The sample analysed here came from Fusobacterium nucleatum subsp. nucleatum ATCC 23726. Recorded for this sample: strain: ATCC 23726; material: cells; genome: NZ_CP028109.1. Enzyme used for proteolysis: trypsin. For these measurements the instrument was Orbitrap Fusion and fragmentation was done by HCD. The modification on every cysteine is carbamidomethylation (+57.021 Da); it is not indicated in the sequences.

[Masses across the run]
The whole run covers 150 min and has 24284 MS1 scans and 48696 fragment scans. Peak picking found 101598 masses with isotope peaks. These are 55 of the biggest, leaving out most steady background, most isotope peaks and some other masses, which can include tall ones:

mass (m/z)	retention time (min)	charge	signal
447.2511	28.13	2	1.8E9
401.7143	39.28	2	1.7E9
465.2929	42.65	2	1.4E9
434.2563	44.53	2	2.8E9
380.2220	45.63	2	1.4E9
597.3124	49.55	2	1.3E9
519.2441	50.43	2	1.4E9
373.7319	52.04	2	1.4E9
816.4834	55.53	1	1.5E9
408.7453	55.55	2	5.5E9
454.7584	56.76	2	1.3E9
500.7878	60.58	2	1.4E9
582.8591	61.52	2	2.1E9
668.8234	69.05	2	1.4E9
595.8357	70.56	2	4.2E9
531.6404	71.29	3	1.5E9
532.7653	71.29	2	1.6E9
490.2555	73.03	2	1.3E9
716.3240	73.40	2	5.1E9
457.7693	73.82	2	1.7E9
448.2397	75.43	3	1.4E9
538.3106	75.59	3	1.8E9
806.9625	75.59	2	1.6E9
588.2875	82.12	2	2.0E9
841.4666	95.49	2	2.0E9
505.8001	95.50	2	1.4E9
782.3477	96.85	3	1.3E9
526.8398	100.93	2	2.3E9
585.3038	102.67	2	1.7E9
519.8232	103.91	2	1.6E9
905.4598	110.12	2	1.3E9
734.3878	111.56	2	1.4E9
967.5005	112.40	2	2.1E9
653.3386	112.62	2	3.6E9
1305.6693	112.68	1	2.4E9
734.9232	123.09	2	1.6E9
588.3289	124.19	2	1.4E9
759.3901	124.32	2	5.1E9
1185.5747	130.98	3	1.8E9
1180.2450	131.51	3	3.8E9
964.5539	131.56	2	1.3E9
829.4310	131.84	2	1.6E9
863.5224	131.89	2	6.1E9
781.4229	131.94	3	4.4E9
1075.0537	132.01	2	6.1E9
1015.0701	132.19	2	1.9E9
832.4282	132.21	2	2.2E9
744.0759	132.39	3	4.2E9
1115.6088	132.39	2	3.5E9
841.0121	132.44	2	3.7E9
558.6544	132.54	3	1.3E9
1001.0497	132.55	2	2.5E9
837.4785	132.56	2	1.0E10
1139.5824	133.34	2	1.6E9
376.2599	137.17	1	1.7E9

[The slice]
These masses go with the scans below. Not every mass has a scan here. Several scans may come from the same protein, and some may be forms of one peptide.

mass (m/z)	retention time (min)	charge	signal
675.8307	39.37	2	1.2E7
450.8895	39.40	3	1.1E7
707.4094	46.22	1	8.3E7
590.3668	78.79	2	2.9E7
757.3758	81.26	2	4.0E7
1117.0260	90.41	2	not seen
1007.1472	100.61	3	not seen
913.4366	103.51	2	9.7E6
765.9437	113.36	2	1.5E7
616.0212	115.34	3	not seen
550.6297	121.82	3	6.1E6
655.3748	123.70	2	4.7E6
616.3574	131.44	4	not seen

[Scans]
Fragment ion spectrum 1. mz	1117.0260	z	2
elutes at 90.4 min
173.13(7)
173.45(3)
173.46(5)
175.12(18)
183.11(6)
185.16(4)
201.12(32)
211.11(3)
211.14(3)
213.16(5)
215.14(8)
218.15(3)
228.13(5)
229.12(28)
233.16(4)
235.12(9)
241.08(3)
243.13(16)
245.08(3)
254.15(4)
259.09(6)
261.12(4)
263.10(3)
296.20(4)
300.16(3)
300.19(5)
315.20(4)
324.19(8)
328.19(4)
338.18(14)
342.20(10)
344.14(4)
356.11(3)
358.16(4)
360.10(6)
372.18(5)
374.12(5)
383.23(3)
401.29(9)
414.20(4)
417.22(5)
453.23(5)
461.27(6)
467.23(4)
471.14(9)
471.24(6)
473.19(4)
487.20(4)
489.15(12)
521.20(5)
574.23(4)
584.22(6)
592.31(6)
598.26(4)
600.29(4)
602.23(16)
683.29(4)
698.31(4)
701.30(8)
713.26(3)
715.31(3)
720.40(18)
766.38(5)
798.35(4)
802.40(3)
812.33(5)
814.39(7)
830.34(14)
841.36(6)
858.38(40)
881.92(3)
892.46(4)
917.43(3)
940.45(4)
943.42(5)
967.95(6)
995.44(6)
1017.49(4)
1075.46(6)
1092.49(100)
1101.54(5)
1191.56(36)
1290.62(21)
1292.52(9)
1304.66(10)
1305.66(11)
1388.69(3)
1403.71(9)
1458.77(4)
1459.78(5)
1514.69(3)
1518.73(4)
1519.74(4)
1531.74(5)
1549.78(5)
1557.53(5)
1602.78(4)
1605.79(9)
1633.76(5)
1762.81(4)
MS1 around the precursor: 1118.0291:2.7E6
Proposed peptide: EVIEEDDLVVPHPYMEYR (99%)
Peak identities:
| m/z | ion |
|---|---|
| 175.12 | y(1) |
| 185.16 | int VI-28 |
| 201.12 | a(2) |
| 211.11 | b(2)-18 |
| 213.16 | int VI |
| 215.14 | int IE-28 |
| 229.12 | b(2) |
| 235.12 | int PH |
| 241.08 | int EE-18 |
| 243.13 | int IE |
| 245.08 | int ED |
| 259.09 | int EE |
| 261.12 | int PY |
| 296.20 | int VVP |
| 324.19 | b(3)-18 |
| 328.19 | int DLV |
| 338.18 | y(2) |
| 342.20 | b(3) |
| 344.14 | int DDL |
| 356.11 | int EED-18 |
| 360.10 | int EDD |
| 372.18 | int IEE |
| 374.12 | int EED |
| 453.23 | b(4)-18 |
| 467.23 | y(3) |
| 471.24 | b(4) |
| 473.19 | int EDDL |
| 487.20 | int IEED |
| 489.15 | int EEDD |
| 521.20 | int PYME |
| 598.26 | y(4) |
| 600.29 | b(5) |
| 715.31 | b(6) |
| 812.33 | b(7)-18 |
| 830.34 | b(7) |
| 841.36 | y(6)-17 |
| 858.38 | y(6) |
| 943.42 | b(8) |
| 995.44 | y(7) |
| 1075.46 | y(8)-17 |
| 1092.49 | y(8) |
| 1191.56 | y(9) |
| 1290.62 | y(10) |
| 1403.71 | y(11) |
| 1518.73 | y(12) |
| 1519.74 | y(12) isotope |
| 1633.76 | y(13) |
| 1762.81 | y(14) |

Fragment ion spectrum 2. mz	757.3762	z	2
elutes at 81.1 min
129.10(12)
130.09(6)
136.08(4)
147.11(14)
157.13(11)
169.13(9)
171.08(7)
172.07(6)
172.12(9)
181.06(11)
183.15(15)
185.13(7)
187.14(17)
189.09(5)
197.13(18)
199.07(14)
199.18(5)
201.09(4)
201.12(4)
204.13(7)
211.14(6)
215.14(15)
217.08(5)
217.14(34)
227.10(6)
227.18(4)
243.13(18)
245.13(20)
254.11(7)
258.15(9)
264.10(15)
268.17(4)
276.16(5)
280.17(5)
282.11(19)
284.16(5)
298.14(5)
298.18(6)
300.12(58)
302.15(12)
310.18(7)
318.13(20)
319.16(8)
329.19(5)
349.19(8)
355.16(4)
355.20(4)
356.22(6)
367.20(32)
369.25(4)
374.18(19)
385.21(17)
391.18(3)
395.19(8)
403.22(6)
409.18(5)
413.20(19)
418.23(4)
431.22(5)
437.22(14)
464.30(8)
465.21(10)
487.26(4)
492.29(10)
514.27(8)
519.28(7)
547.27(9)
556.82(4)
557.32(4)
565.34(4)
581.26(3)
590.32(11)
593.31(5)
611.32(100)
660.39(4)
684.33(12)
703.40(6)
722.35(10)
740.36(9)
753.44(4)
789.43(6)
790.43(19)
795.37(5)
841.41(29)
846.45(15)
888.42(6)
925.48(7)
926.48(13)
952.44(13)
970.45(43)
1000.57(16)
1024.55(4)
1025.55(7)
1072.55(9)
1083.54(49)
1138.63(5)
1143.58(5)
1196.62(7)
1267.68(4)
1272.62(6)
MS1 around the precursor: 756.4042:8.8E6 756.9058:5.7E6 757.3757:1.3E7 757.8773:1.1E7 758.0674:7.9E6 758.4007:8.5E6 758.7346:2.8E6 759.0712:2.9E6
Proposed peptide: ESTIIETEPFGYK (99%)
Peak identities:
| m/z | ion |
|---|---|
| 129.10 | y(1)-18 |
| 130.09 | y(1)-17 |
| 136.08 | immonium Y |
| 147.11 | y(1) |
| 187.14 | int TI-28 |
| 189.09 | a(2) |
| 197.13 | int TI-18 |
| 199.07 | b(2)-18 |
| 199.18 | int II-28 |
| 215.14 | int TI |
| 217.08 | b(2) |
| 227.10 | int EP |
| 227.18 | int II |
| 243.13 | int IE |
| 300.12 | b(3)-18 |
| 302.15 | int PFG |
| 310.18 | y(2) |
| 318.13 | b(3) |
| 349.19 | y(3)-18 |
| 356.22 | int IIE |
| 367.20 | y(3) |
| 403.22 | a(4) |
| 413.20 | b(4)-18 |
| 431.22 | b(4) |
| 465.21 | int PFGY |
| 514.27 | y(4) |
| 611.32 | y(5) |
| 722.35 | y(6)-18 |
| 740.36 | y(6) |
| 841.41 | y(7) |
| 952.44 | y(8)-18 |
| 970.45 | y(8) |
| 1083.54 | y(9) |
| 1196.62 | y(10) |
Probable co-eluting peptide: AILGHPAEGPEAEPISIATVDGK (3+), giving b(2) 185.13, y(2) 204.13, y(3) 319.16, y(4) 418.23, b(5) 492.29, y(5) 519.28, y(6) 590.32, b(7) 660.39, y(7) 703.40, b(8) 789.43, y(8) 790.43, b(9) 846.45, y(10) 1000.57, b(11) 1072.55, b(12) 1143.58, b(13) 1272.62

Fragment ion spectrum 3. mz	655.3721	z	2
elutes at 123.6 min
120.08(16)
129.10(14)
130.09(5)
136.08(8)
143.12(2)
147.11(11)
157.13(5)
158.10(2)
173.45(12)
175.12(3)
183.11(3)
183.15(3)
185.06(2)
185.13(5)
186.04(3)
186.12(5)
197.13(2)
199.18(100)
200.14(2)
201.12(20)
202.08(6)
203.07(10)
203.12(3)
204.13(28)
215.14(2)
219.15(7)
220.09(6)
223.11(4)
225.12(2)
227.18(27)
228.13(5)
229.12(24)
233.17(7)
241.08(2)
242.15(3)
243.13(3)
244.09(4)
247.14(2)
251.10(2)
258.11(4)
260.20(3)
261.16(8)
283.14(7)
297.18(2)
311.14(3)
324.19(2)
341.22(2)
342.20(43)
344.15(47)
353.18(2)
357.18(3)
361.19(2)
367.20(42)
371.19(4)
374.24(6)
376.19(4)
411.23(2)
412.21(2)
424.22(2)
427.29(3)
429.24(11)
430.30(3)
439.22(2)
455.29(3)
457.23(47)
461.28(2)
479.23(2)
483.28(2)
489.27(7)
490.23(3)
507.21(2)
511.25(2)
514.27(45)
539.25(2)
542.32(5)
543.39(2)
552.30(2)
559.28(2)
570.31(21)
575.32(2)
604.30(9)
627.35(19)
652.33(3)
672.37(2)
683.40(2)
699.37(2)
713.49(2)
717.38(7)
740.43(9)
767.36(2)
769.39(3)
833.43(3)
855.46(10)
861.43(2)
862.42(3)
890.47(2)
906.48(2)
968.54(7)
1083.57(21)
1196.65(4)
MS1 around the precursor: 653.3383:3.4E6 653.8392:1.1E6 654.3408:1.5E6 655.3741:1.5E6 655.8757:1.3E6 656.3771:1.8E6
Proposed peptide: IIDLDIIFYGK (99%)
Peak identities:
| m/z | ion |
|---|---|
| 120.08 | immonium F |
| 129.10 | y(1)-18 |
| 130.09 | y(1)-17 |
| 136.08 | immonium Y |
| 147.11 | y(1) |
| 186.12 | y(2)-18 |
| 199.18 | a(2) |
| 201.12 | int ID-28 |
| 204.13 | y(2) |
| 227.18 | b(2) |
| 229.12 | int ID |
| 233.17 | int IF-28 |
| 261.16 | int IF |
| 283.14 | int FY-28 |
| 311.14 | int FY |
| 324.19 | b(3)-18 |
| 342.20 | b(3) |
| 344.15 | int DLD |
| 367.20 | y(3) |
| 374.24 | int IIF |
| 424.22 | int IFY |
| 427.29 | a(4) |
| 455.29 | b(4) |
| 457.23 | int IDLD |
| 489.27 | int DIIF |
| 514.27 | y(4) |
| 542.32 | a(5) |
| 552.30 | b(5)-18 |
| 570.31 | b(5) |
| 627.35 | y(5) |
| 683.40 | b(6) |
| 740.43 | y(6) |
| 855.46 | y(7) |
| 968.54 | y(8) |
| 1083.57 | y(9) |
| 1196.65 | y(10) |

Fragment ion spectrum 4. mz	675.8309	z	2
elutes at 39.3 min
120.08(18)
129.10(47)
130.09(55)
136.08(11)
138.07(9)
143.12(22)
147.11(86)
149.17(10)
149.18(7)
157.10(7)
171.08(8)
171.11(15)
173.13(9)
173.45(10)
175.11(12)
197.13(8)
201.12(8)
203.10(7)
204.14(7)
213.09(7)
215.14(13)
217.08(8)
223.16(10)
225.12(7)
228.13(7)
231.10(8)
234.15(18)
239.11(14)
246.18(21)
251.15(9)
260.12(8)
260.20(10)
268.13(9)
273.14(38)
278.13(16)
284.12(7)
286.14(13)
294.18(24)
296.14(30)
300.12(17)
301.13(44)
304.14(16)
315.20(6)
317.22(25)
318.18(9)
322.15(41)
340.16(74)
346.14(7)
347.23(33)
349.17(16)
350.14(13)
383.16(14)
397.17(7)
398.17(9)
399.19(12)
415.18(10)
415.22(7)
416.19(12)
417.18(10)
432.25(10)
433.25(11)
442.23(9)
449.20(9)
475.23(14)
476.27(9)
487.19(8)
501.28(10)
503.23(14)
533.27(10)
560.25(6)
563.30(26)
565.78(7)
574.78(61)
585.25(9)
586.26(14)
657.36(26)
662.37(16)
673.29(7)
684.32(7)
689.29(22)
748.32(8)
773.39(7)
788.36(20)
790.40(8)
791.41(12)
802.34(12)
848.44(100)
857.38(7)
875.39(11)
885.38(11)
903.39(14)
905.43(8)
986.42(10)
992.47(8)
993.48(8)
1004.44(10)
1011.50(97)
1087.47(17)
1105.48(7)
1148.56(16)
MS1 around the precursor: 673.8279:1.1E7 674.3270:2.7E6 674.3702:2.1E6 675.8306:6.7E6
Proposed peptide: TTHYGEVSETVK (99%)
Peak identities:
| m/z | ion |
|---|---|
| 129.10 | y(1)-18 |
| 130.09 | y(1)-17 |
| 136.08 | immonium Y |
| 147.11 | y(1) |
| 173.13 | int TV-28 |
| 175.11 | a(2) |
| 201.12 | int TV |
| 203.10 | b(2) |
| 213.09 | int ET-18 |
| 217.08 | int SE |
| 231.10 | int ET |
| 239.11 | int TH |
| 246.18 | y(2) |
| 268.13 | int GEV-18 |
| 273.14 | int HY-28 |
| 286.14 | int GEV |
| 301.13 | int HY |
| 322.15 | b(3)-18 |
| 340.16 | b(3) |
| 347.23 | y(3) |
| 350.14 | int YGE |
| 449.20 | int YGEV |
| 475.23 | a(4) |
| 476.27 | y(4) |
| 487.19 | int HYGE |
| 503.23 | b(4) |
| 560.25 | b(5) |
| 563.30 | y(5) |
| 565.78 | y(10)-18(2+) |
| 574.78 | y(10)(2+) |
| 662.37 | y(6) |
| 689.29 | b(6) |
| 788.36 | b(7) |
| 791.41 | y(7) |
| 848.44 | y(8) |
| 857.38 | b(8)-18 |
| 875.39 | b(8) |
| 986.42 | b(9)-18 |
| 993.48 | y(9)-18 |
| 1004.44 | b(9) |
| 1011.50 | y(9) |
| 1087.47 | b(10)-18 |
| 1105.48 | b(10) |
| 1148.56 | y(10) |

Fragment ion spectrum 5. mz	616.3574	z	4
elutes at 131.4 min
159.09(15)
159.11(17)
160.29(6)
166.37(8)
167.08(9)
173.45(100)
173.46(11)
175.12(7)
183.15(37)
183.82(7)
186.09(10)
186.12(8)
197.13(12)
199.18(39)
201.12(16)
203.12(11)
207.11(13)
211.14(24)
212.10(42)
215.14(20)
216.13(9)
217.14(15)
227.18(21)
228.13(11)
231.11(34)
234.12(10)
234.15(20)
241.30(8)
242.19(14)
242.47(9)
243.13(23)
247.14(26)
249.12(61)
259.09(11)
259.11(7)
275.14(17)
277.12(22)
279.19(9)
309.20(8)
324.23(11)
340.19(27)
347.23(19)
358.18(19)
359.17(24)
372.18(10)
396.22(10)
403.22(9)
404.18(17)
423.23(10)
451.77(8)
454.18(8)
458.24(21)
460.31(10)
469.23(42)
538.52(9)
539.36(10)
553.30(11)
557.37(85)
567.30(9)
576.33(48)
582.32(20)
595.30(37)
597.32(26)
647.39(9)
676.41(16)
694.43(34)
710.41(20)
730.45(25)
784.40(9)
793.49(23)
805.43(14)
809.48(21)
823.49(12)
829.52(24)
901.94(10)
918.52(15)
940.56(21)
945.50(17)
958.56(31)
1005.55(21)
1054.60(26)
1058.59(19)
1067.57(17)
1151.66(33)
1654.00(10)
Proposed peptide: EFVLKPLEEIIPNFVHPLLSK (99%)
Peak identities:
| m/z | ion |
|---|---|
| 216.13 | y(2)-18 |
| 234.15 | y(2) |
| 249.12 | a(2) |
| 259.11 | b(2)-18 |
| 277.12 | b(2) |
| 279.19 | y(5)(2+) |
| 324.23 | int IIP |
| 340.19 | int PLE |
| 347.23 | y(3) |
| 358.18 | b(3)-18 |
| 359.17 | int PNF |
| 372.18 | int LEE |
| 458.24 | int PNFV |
| 460.31 | y(4) |
| 469.23 | int PLEE |
| 539.36 | y(5)-18 |
| 557.37 | y(5) |
| 576.33 | y(10)(2+) |
| 582.32 | int PLEEI |
| 595.30 | int PNFVH |
| 676.41 | y(6)-18 |
| 694.43 | y(6) |
| 793.49 | y(7) |
| 940.56 | y(8) |
| 1054.60 | y(9) |
| 1058.59 | b(18)(2+) |
| 1067.57 | b(9)-18 |
| 1151.66 | y(10) |

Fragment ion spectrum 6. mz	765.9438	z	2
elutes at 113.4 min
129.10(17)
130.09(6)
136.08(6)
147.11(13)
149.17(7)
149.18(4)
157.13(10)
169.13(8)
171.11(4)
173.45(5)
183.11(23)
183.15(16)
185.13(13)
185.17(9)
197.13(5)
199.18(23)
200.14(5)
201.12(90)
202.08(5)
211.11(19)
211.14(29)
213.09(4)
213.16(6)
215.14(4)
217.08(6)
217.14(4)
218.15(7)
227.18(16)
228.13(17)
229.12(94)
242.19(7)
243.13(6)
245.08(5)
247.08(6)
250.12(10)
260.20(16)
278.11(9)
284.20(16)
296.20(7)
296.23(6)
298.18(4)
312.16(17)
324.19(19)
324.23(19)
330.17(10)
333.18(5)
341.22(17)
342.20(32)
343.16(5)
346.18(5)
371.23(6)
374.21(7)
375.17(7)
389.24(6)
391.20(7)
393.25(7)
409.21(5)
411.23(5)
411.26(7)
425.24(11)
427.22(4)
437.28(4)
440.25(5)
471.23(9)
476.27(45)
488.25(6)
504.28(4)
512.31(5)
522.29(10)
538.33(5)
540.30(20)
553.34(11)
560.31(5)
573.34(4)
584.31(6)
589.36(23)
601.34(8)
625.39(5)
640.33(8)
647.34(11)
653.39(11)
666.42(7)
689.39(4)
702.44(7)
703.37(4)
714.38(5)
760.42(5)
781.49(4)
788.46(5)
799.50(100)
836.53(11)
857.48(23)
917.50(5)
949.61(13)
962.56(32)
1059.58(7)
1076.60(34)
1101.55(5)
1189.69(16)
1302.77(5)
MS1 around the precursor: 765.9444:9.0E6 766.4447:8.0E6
Proposed peptide: EVLLNYPLISELK (99%)
Peak identities:
| m/z | ion |
|---|---|
| 129.10 | y(1)-18 |
| 130.09 | y(1)-17 |
| 136.08 | immonium Y |
| 147.11 | y(1) |
| 183.15 | int PL-28 |
| 185.17 | int VL-28 |
| 199.18 | int LL-28 |
| 200.14 | int LN-28 |
| 201.12 | a(2) |
| 211.11 | b(2)-18 |
| 211.14 | int PL |
| 213.16 | int VL |
| 215.14 | int EL-28 |
| 217.08 | int SE |
| 227.18 | int LL |
| 228.13 | int LN |
| 229.12 | b(2) |
| 242.19 | y(2)-18 |
| 243.13 | int EL |
| 250.12 | int NY-28 |
| 260.20 | y(2) |
| 278.11 | int NY |
| 312.16 | int ISE-18 |
| 324.19 | b(3)-18 |
| 324.23 | int PLI |
| 330.17 | int ISE |
| 341.22 | int LLN |
| 342.20 | b(3) |
| 371.23 | y(3)-18 |
| 374.21 | int YPL |
| 375.17 | int NYP |
| 389.24 | y(3) |
| 391.20 | int LNY |
| 411.26 | int PLIS |
| 437.28 | b(4)-18 |
| 476.27 | y(4) |
| 488.25 | int LNYP |
| 504.28 | int LLNY |
| 540.30 | int PLISE |
| 589.36 | y(5) |
| 653.39 | int PLISEL |
| 702.44 | y(6) |
| 714.38 | b(6)-18 |
| 781.49 | y(7)-18 |
| 799.50 | y(7) |
| 962.56 | y(8) |
| 1059.58 | y(9)-17 |
| 1076.60 | y(9) |
| 1189.69 | y(10) |
| 1302.77 | y(11) |

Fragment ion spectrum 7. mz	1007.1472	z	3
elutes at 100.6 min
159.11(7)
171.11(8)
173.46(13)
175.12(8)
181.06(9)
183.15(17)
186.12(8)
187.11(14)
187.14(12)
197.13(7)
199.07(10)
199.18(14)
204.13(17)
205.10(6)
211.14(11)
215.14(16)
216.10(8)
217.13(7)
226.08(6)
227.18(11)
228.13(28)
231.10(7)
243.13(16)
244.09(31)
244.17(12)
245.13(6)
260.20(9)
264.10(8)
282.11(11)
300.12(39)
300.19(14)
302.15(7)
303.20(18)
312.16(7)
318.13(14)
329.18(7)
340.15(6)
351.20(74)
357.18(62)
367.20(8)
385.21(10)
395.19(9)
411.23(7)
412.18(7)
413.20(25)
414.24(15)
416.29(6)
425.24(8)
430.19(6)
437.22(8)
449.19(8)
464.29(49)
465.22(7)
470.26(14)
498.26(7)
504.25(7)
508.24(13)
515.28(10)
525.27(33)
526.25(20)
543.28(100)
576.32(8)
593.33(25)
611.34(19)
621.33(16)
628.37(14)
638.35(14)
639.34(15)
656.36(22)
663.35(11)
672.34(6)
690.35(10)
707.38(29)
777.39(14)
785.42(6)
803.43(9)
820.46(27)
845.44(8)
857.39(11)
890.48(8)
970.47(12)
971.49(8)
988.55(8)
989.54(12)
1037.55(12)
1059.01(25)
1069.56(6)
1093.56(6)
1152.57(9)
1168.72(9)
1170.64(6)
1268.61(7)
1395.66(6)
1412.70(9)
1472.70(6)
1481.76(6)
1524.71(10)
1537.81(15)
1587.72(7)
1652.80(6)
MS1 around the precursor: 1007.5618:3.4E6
Proposed peptide: ESTIIETEPFGYKEQDDFLNSCIGVK (95%)
Peak identities:
| m/z | ion |
|---|---|
| 199.07 | b(2)-18 |
| 300.12 | b(3)-18 |
| 303.20 | y(3) |
| 318.13 | b(3) |
| 413.20 | b(4)-18 |
| 416.29 | y(4) |
| 576.32 | y(5) |
| 663.35 | y(6) |
| 777.39 | y(7) |
| 890.48 | y(8) |
| 1037.55 | y(9) |
| 1059.01 | y(18)(2+) |
| 1152.57 | y(10) |
| 1395.66 | y(12) |
| 1524.71 | y(13) |
| 1652.80 | y(14) |

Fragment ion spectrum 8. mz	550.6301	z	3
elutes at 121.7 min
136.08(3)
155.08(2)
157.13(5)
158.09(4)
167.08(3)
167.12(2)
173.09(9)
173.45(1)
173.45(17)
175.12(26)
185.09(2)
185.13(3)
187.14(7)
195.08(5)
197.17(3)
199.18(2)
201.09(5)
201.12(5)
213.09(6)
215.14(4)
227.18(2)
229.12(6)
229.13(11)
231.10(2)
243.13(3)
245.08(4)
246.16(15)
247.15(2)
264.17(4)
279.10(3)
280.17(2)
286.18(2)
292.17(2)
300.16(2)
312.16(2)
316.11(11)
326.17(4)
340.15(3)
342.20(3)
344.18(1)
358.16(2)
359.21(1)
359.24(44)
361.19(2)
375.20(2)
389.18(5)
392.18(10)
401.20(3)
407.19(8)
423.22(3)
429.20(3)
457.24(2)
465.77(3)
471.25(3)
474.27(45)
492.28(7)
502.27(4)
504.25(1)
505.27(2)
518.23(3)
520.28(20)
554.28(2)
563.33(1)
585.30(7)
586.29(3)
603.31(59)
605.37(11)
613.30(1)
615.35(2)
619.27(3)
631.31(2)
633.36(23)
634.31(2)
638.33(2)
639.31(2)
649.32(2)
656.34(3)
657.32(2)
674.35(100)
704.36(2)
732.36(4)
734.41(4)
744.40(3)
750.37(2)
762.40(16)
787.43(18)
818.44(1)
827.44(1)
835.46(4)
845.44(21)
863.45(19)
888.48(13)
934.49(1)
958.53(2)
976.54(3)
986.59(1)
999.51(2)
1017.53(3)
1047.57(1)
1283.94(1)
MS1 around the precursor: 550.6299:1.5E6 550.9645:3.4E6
Proposed peptide: KYDLIETLAEDIAR (99%)
Peak identities:
| m/z | ion |
|---|---|
| 136.08 | immonium Y |
| 157.13 | int LA-28 |
| 158.09 | y(1)-17 |
| 173.09 | int AE-28 |
| 175.12 | y(1) |
| 185.13 | int LA |
| 187.14 | int TL-28 |
| 199.18 | int LI-28 |
| 201.09 | int AE |
| 201.12 | int DL-28 |
| 213.09 | int ET-18 |
| 215.14 | int TL |
| 227.18 | int LI |
| 229.12 | int DL |
| 229.13 | y(2)-17 |
| 231.10 | int ET |
| 243.13 | int IE |
| 245.08 | int ED |
| 246.16 | y(2) |
| 264.17 | a(2) |
| 279.10 | int YD |
| 286.18 | int TLA |
| 292.17 | b(2) |
| 300.16 | int DIA |
| 316.11 | int AED |
| 326.17 | int IET-18 |
| 340.15 | int EDI-18 |
| 342.20 | int DLI |
| 344.18 | int IET |
| 358.16 | int EDI |
| 359.24 | y(3) |
| 389.18 | b(3)-18 |
| 392.18 | int YDL |
| 407.19 | b(3) |
| 423.22 | b(7)-18(2+) |
| 429.20 | int LAED |
| 457.24 | y(4)-17 |
| 471.25 | int DLIE |
| 474.27 | y(4) |
| 492.28 | a(4) |
| 502.27 | b(4)-18 |
| 505.27 | int YDLI |
| 520.28 | b(4) |
| 585.30 | y(5)-18 |
| 586.29 | y(5)-17 |
| 603.31 | y(5) |
| 605.37 | a(5) |
| 615.35 | b(5)-18 |
| 633.36 | b(5) |
| 656.34 | y(6)-18 |
| 657.32 | y(6)-17 |
| 674.35 | y(6) |
| 734.41 | a(6) |
| 744.40 | b(6)-18 |
| 762.40 | b(6) |
| 787.43 | y(7) |
| 835.46 | a(7) |
| 845.44 | b(7)-18 |
| 863.45 | b(7) |
| 888.48 | y(8) |
| 958.53 | b(8)-18 |
| 976.54 | b(8) |
| 999.51 | y(9)-18 |
| 1017.53 | y(9) |
| 1047.57 | b(9) |

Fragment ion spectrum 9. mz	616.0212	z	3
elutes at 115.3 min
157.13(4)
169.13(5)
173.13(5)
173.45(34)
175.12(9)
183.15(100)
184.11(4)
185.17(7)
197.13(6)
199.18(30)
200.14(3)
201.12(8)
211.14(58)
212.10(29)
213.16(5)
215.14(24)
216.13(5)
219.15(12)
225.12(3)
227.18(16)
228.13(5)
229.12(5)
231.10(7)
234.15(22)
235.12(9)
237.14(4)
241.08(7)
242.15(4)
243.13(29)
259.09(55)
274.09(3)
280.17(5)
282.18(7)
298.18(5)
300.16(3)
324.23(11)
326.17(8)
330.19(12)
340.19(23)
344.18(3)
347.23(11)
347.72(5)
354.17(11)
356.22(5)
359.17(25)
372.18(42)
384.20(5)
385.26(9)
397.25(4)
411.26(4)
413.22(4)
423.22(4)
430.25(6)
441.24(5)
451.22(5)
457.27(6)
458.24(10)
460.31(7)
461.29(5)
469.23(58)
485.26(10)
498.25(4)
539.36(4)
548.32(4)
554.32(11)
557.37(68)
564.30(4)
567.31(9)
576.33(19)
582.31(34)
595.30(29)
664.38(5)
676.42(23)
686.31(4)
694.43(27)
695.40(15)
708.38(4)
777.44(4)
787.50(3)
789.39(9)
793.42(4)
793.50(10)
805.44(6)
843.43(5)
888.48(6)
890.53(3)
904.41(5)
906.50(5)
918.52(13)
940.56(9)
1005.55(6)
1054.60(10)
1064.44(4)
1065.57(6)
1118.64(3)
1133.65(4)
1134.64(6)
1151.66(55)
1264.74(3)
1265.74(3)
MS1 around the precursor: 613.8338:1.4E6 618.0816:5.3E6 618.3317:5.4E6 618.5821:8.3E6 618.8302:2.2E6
Against scan 5, this peptide measures about 616.36 Da lighter. The peaks in common include that scan's y(4), y(5), y(6), y(7), y(8), y(9), y(10) and y(10)(2+).
Proposed peptide: PLEEIIPNFVHPLLSK (99%)
Peak identities:
| m/z | ion |
|---|---|
| 173.13 | int LS-28 |
| 183.15 | a(2) |
| 184.11 | int PN-28 |
| 199.18 | int II-28 |
| 201.12 | int LS |
| 211.14 | b(2) |
| 212.10 | int PN |
| 215.14 | int LE-28 |
| 216.13 | y(2)-18 |
| 225.12 | int LE-18 |
| 227.18 | int II |
| 231.10 | int EE-28 |
| 234.15 | y(2) |
| 235.12 | int HP |
| 237.14 | int VH |
| 241.08 | int EE-18 |
| 243.13 | int LE |
| 259.09 | int EE |
| 324.23 | int IIP |
| 340.19 | b(3) |
| 347.23 | y(3) |
| 347.72 | y(6)(2+) |
| 354.17 | int LEE-18 |
| 356.22 | int EII |
| 359.17 | int PNF |
| 372.18 | int LEE |
| 384.20 | int FVH |
| 397.25 | y(7)(2+) |
| 411.26 | int PLLS |
| 441.24 | a(4) |
| 451.22 | b(4)-18 |
| 458.24 | int PNFV |
| 460.31 | y(4) |
| 461.29 | int HPLL |
| 469.23 | b(4) |
| 485.26 | int LEEI |
| 498.25 | int NFVH |
| 539.36 | y(5)-18 |
| 554.32 | a(5) |
| 557.37 | y(5) |
| 564.30 | b(5)-18 |
| 576.33 | y(10)(2+) |
| 582.31 | b(5) |
| 595.30 | int PNFVH |
| 676.42 | y(6)-18 |
| 694.43 | y(6) |
| 695.40 | b(6) |
| 793.50 | y(7) |
| 888.48 | b(8)-18 |
| 906.50 | b(8) |
| 940.56 | y(8) |
| 1054.60 | y(9) |
| 1133.65 | y(10)-18 |
| 1151.66 | y(10) |
| 1264.74 | y(11) |
| 1265.74 | y(11) isotope |

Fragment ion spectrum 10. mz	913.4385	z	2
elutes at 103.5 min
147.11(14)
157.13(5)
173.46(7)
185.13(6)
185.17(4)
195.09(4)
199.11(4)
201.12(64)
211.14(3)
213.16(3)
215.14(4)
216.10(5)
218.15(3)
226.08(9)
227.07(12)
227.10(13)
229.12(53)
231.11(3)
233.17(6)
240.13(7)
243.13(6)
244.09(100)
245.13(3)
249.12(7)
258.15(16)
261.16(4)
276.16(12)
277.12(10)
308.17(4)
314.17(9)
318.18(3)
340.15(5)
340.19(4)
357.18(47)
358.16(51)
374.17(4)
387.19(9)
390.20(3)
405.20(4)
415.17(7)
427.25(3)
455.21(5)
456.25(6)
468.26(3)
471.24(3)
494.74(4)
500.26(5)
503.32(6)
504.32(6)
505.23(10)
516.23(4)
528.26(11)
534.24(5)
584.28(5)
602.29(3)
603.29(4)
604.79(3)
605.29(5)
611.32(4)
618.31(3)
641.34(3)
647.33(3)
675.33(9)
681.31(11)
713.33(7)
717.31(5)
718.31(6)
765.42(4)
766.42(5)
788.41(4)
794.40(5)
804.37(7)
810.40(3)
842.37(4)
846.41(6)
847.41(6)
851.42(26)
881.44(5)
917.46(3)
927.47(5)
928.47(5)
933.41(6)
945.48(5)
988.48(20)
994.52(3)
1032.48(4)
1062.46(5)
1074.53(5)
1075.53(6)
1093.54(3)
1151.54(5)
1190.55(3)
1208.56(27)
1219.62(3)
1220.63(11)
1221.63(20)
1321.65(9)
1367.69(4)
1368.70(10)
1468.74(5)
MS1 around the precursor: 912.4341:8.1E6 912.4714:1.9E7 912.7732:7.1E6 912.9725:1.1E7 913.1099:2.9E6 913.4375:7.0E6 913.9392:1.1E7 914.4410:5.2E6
Proposed peptide: DLEFIGYHGLFEEEK (99%)
Peak identities:
| m/z | ion |
|---|---|
| 147.11 | y(1) |
| 195.09 | int HG |
| 201.12 | a(2) |
| 215.14 | int LE-28 |
| 229.12 | b(2) |
| 233.17 | int FI-28 |
| 243.13 | int LE |
| 249.12 | int EF-28 |
| 258.15 | y(2)-18 |
| 261.16 | int FI |
| 276.16 | y(2) |
| 277.12 | int EF |
| 308.17 | int HGL |
| 318.18 | int FIG |
| 340.15 | b(3)-18 |
| 358.16 | b(3) |
| 387.19 | y(3)-18 |
| 390.20 | int LEF |
| 405.20 | y(3) |
| 415.17 | int GYHG |
| 471.24 | int IGYH |
| 494.74 | y(8)(2+) |
| 505.23 | b(4) |
| 516.23 | y(4)-18 |
| 534.24 | y(4) |
| 604.79 | y(10)(2+) |
| 681.31 | y(5) |
| 794.40 | y(6) |
| 847.41 | y(14)-17(2+) |
| 851.42 | y(7) |
| 988.48 | y(8) |
| 1032.48 | b(9) |
| 1151.54 | y(9) |
| 1190.55 | y(10)-18 |
| 1208.56 | y(10) |
| 1321.65 | y(11) |

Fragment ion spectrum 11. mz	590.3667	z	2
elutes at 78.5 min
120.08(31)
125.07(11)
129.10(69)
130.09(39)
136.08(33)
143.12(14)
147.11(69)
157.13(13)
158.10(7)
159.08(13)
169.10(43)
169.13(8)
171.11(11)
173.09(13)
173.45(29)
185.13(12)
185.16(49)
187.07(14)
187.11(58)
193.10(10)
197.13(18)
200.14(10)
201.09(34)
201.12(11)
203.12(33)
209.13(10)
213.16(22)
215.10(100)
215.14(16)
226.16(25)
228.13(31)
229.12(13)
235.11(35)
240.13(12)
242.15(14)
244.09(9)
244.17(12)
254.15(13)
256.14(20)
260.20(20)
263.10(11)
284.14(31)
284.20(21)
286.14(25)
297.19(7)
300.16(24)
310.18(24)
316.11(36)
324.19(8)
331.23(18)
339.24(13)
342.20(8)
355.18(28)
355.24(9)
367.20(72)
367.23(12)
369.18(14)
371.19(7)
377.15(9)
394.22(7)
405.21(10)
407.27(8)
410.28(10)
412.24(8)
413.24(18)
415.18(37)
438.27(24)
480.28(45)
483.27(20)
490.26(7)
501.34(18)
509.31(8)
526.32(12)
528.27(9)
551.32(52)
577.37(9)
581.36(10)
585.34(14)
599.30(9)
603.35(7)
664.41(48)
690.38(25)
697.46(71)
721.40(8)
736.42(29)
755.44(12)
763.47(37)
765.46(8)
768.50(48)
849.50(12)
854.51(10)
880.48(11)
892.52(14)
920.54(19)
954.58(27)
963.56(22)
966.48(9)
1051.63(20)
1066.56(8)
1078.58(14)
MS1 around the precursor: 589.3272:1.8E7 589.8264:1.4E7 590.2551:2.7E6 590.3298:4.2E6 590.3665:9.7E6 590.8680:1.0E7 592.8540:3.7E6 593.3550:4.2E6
Proposed peptide: KPWAPVGIALK (99%)
Peak identities:
| m/z | ion |
|---|---|
| 129.10 | y(1)-18 |
| 130.09 | y(1)-17 |
| 147.11 | y(1) |
| 209.13 | b(2)-17 |
| 226.16 | b(2) |
| 242.15 | int GIA |
| 254.15 | int PVG |
| 260.20 | y(2) |
| 331.23 | y(3) |
| 355.18 | int PWA |
| 355.24 | int GIAL |
| 367.23 | int PVGI |
| 394.22 | b(3)-18 |
| 412.24 | b(3) |
| 438.27 | int PVGIA |
| 483.27 | b(4) |
| 501.34 | y(5) |
| 526.32 | y(10)(2+) |
| 581.36 | precursor-18(2+) |
| 697.46 | y(7) |
| 736.42 | b(7) |
| 768.50 | y(8) |
| 849.50 | b(8) |
| 920.54 | b(9) |
| 954.58 | y(9) |
| 1051.63 | y(10) |
Probable co-eluting peptide: VDAEVIAIGYK (2+), giving b(2) 215.10, b(3) 286.14, y(2) 310.18, y(3) 367.20, b(4) 415.18, y(4) 480.28, y(5) 551.32, y(6) 664.41, y(7) 763.47, y(8) 892.52, y(9) 963.56, y(10) 1078.58

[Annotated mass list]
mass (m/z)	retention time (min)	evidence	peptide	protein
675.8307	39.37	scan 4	TTHYGEVSETVK	folK
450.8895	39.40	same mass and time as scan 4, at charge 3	TTHYGEVSETVK	folK
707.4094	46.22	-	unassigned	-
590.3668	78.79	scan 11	KPWAPVGIALK	folK
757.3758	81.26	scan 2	ESTIIETEPFGYK	folK
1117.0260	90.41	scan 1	EVIEEDDLVVPHPYMEYR	folK
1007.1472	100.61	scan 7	ESTIIETEPFGYKEQDDFLNSCIGVK	folK
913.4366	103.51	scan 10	DLEFIGYHGLFEEEK	folK
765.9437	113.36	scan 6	EVLLNYPLISELK	folK
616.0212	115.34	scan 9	PLEEIIPNFVHPLLSK	folK
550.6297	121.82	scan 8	KYDLIETLAEDIAR	folK
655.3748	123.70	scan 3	IIDLDIIFYGK	folK
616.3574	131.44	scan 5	EFVLKPLEEIIPNFVHPLLSK	folK

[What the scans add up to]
- Scans 1, 2, 3, 4, 5, 6, 7, 8, 9, 10 and 11: 11 peptides of Bifunctional folate synthesis protein (folK, D5RF45). These scans cover residues 8-22, 50-61, 68-94, 99-109, 155-180 and 211-260 of its 274 residues.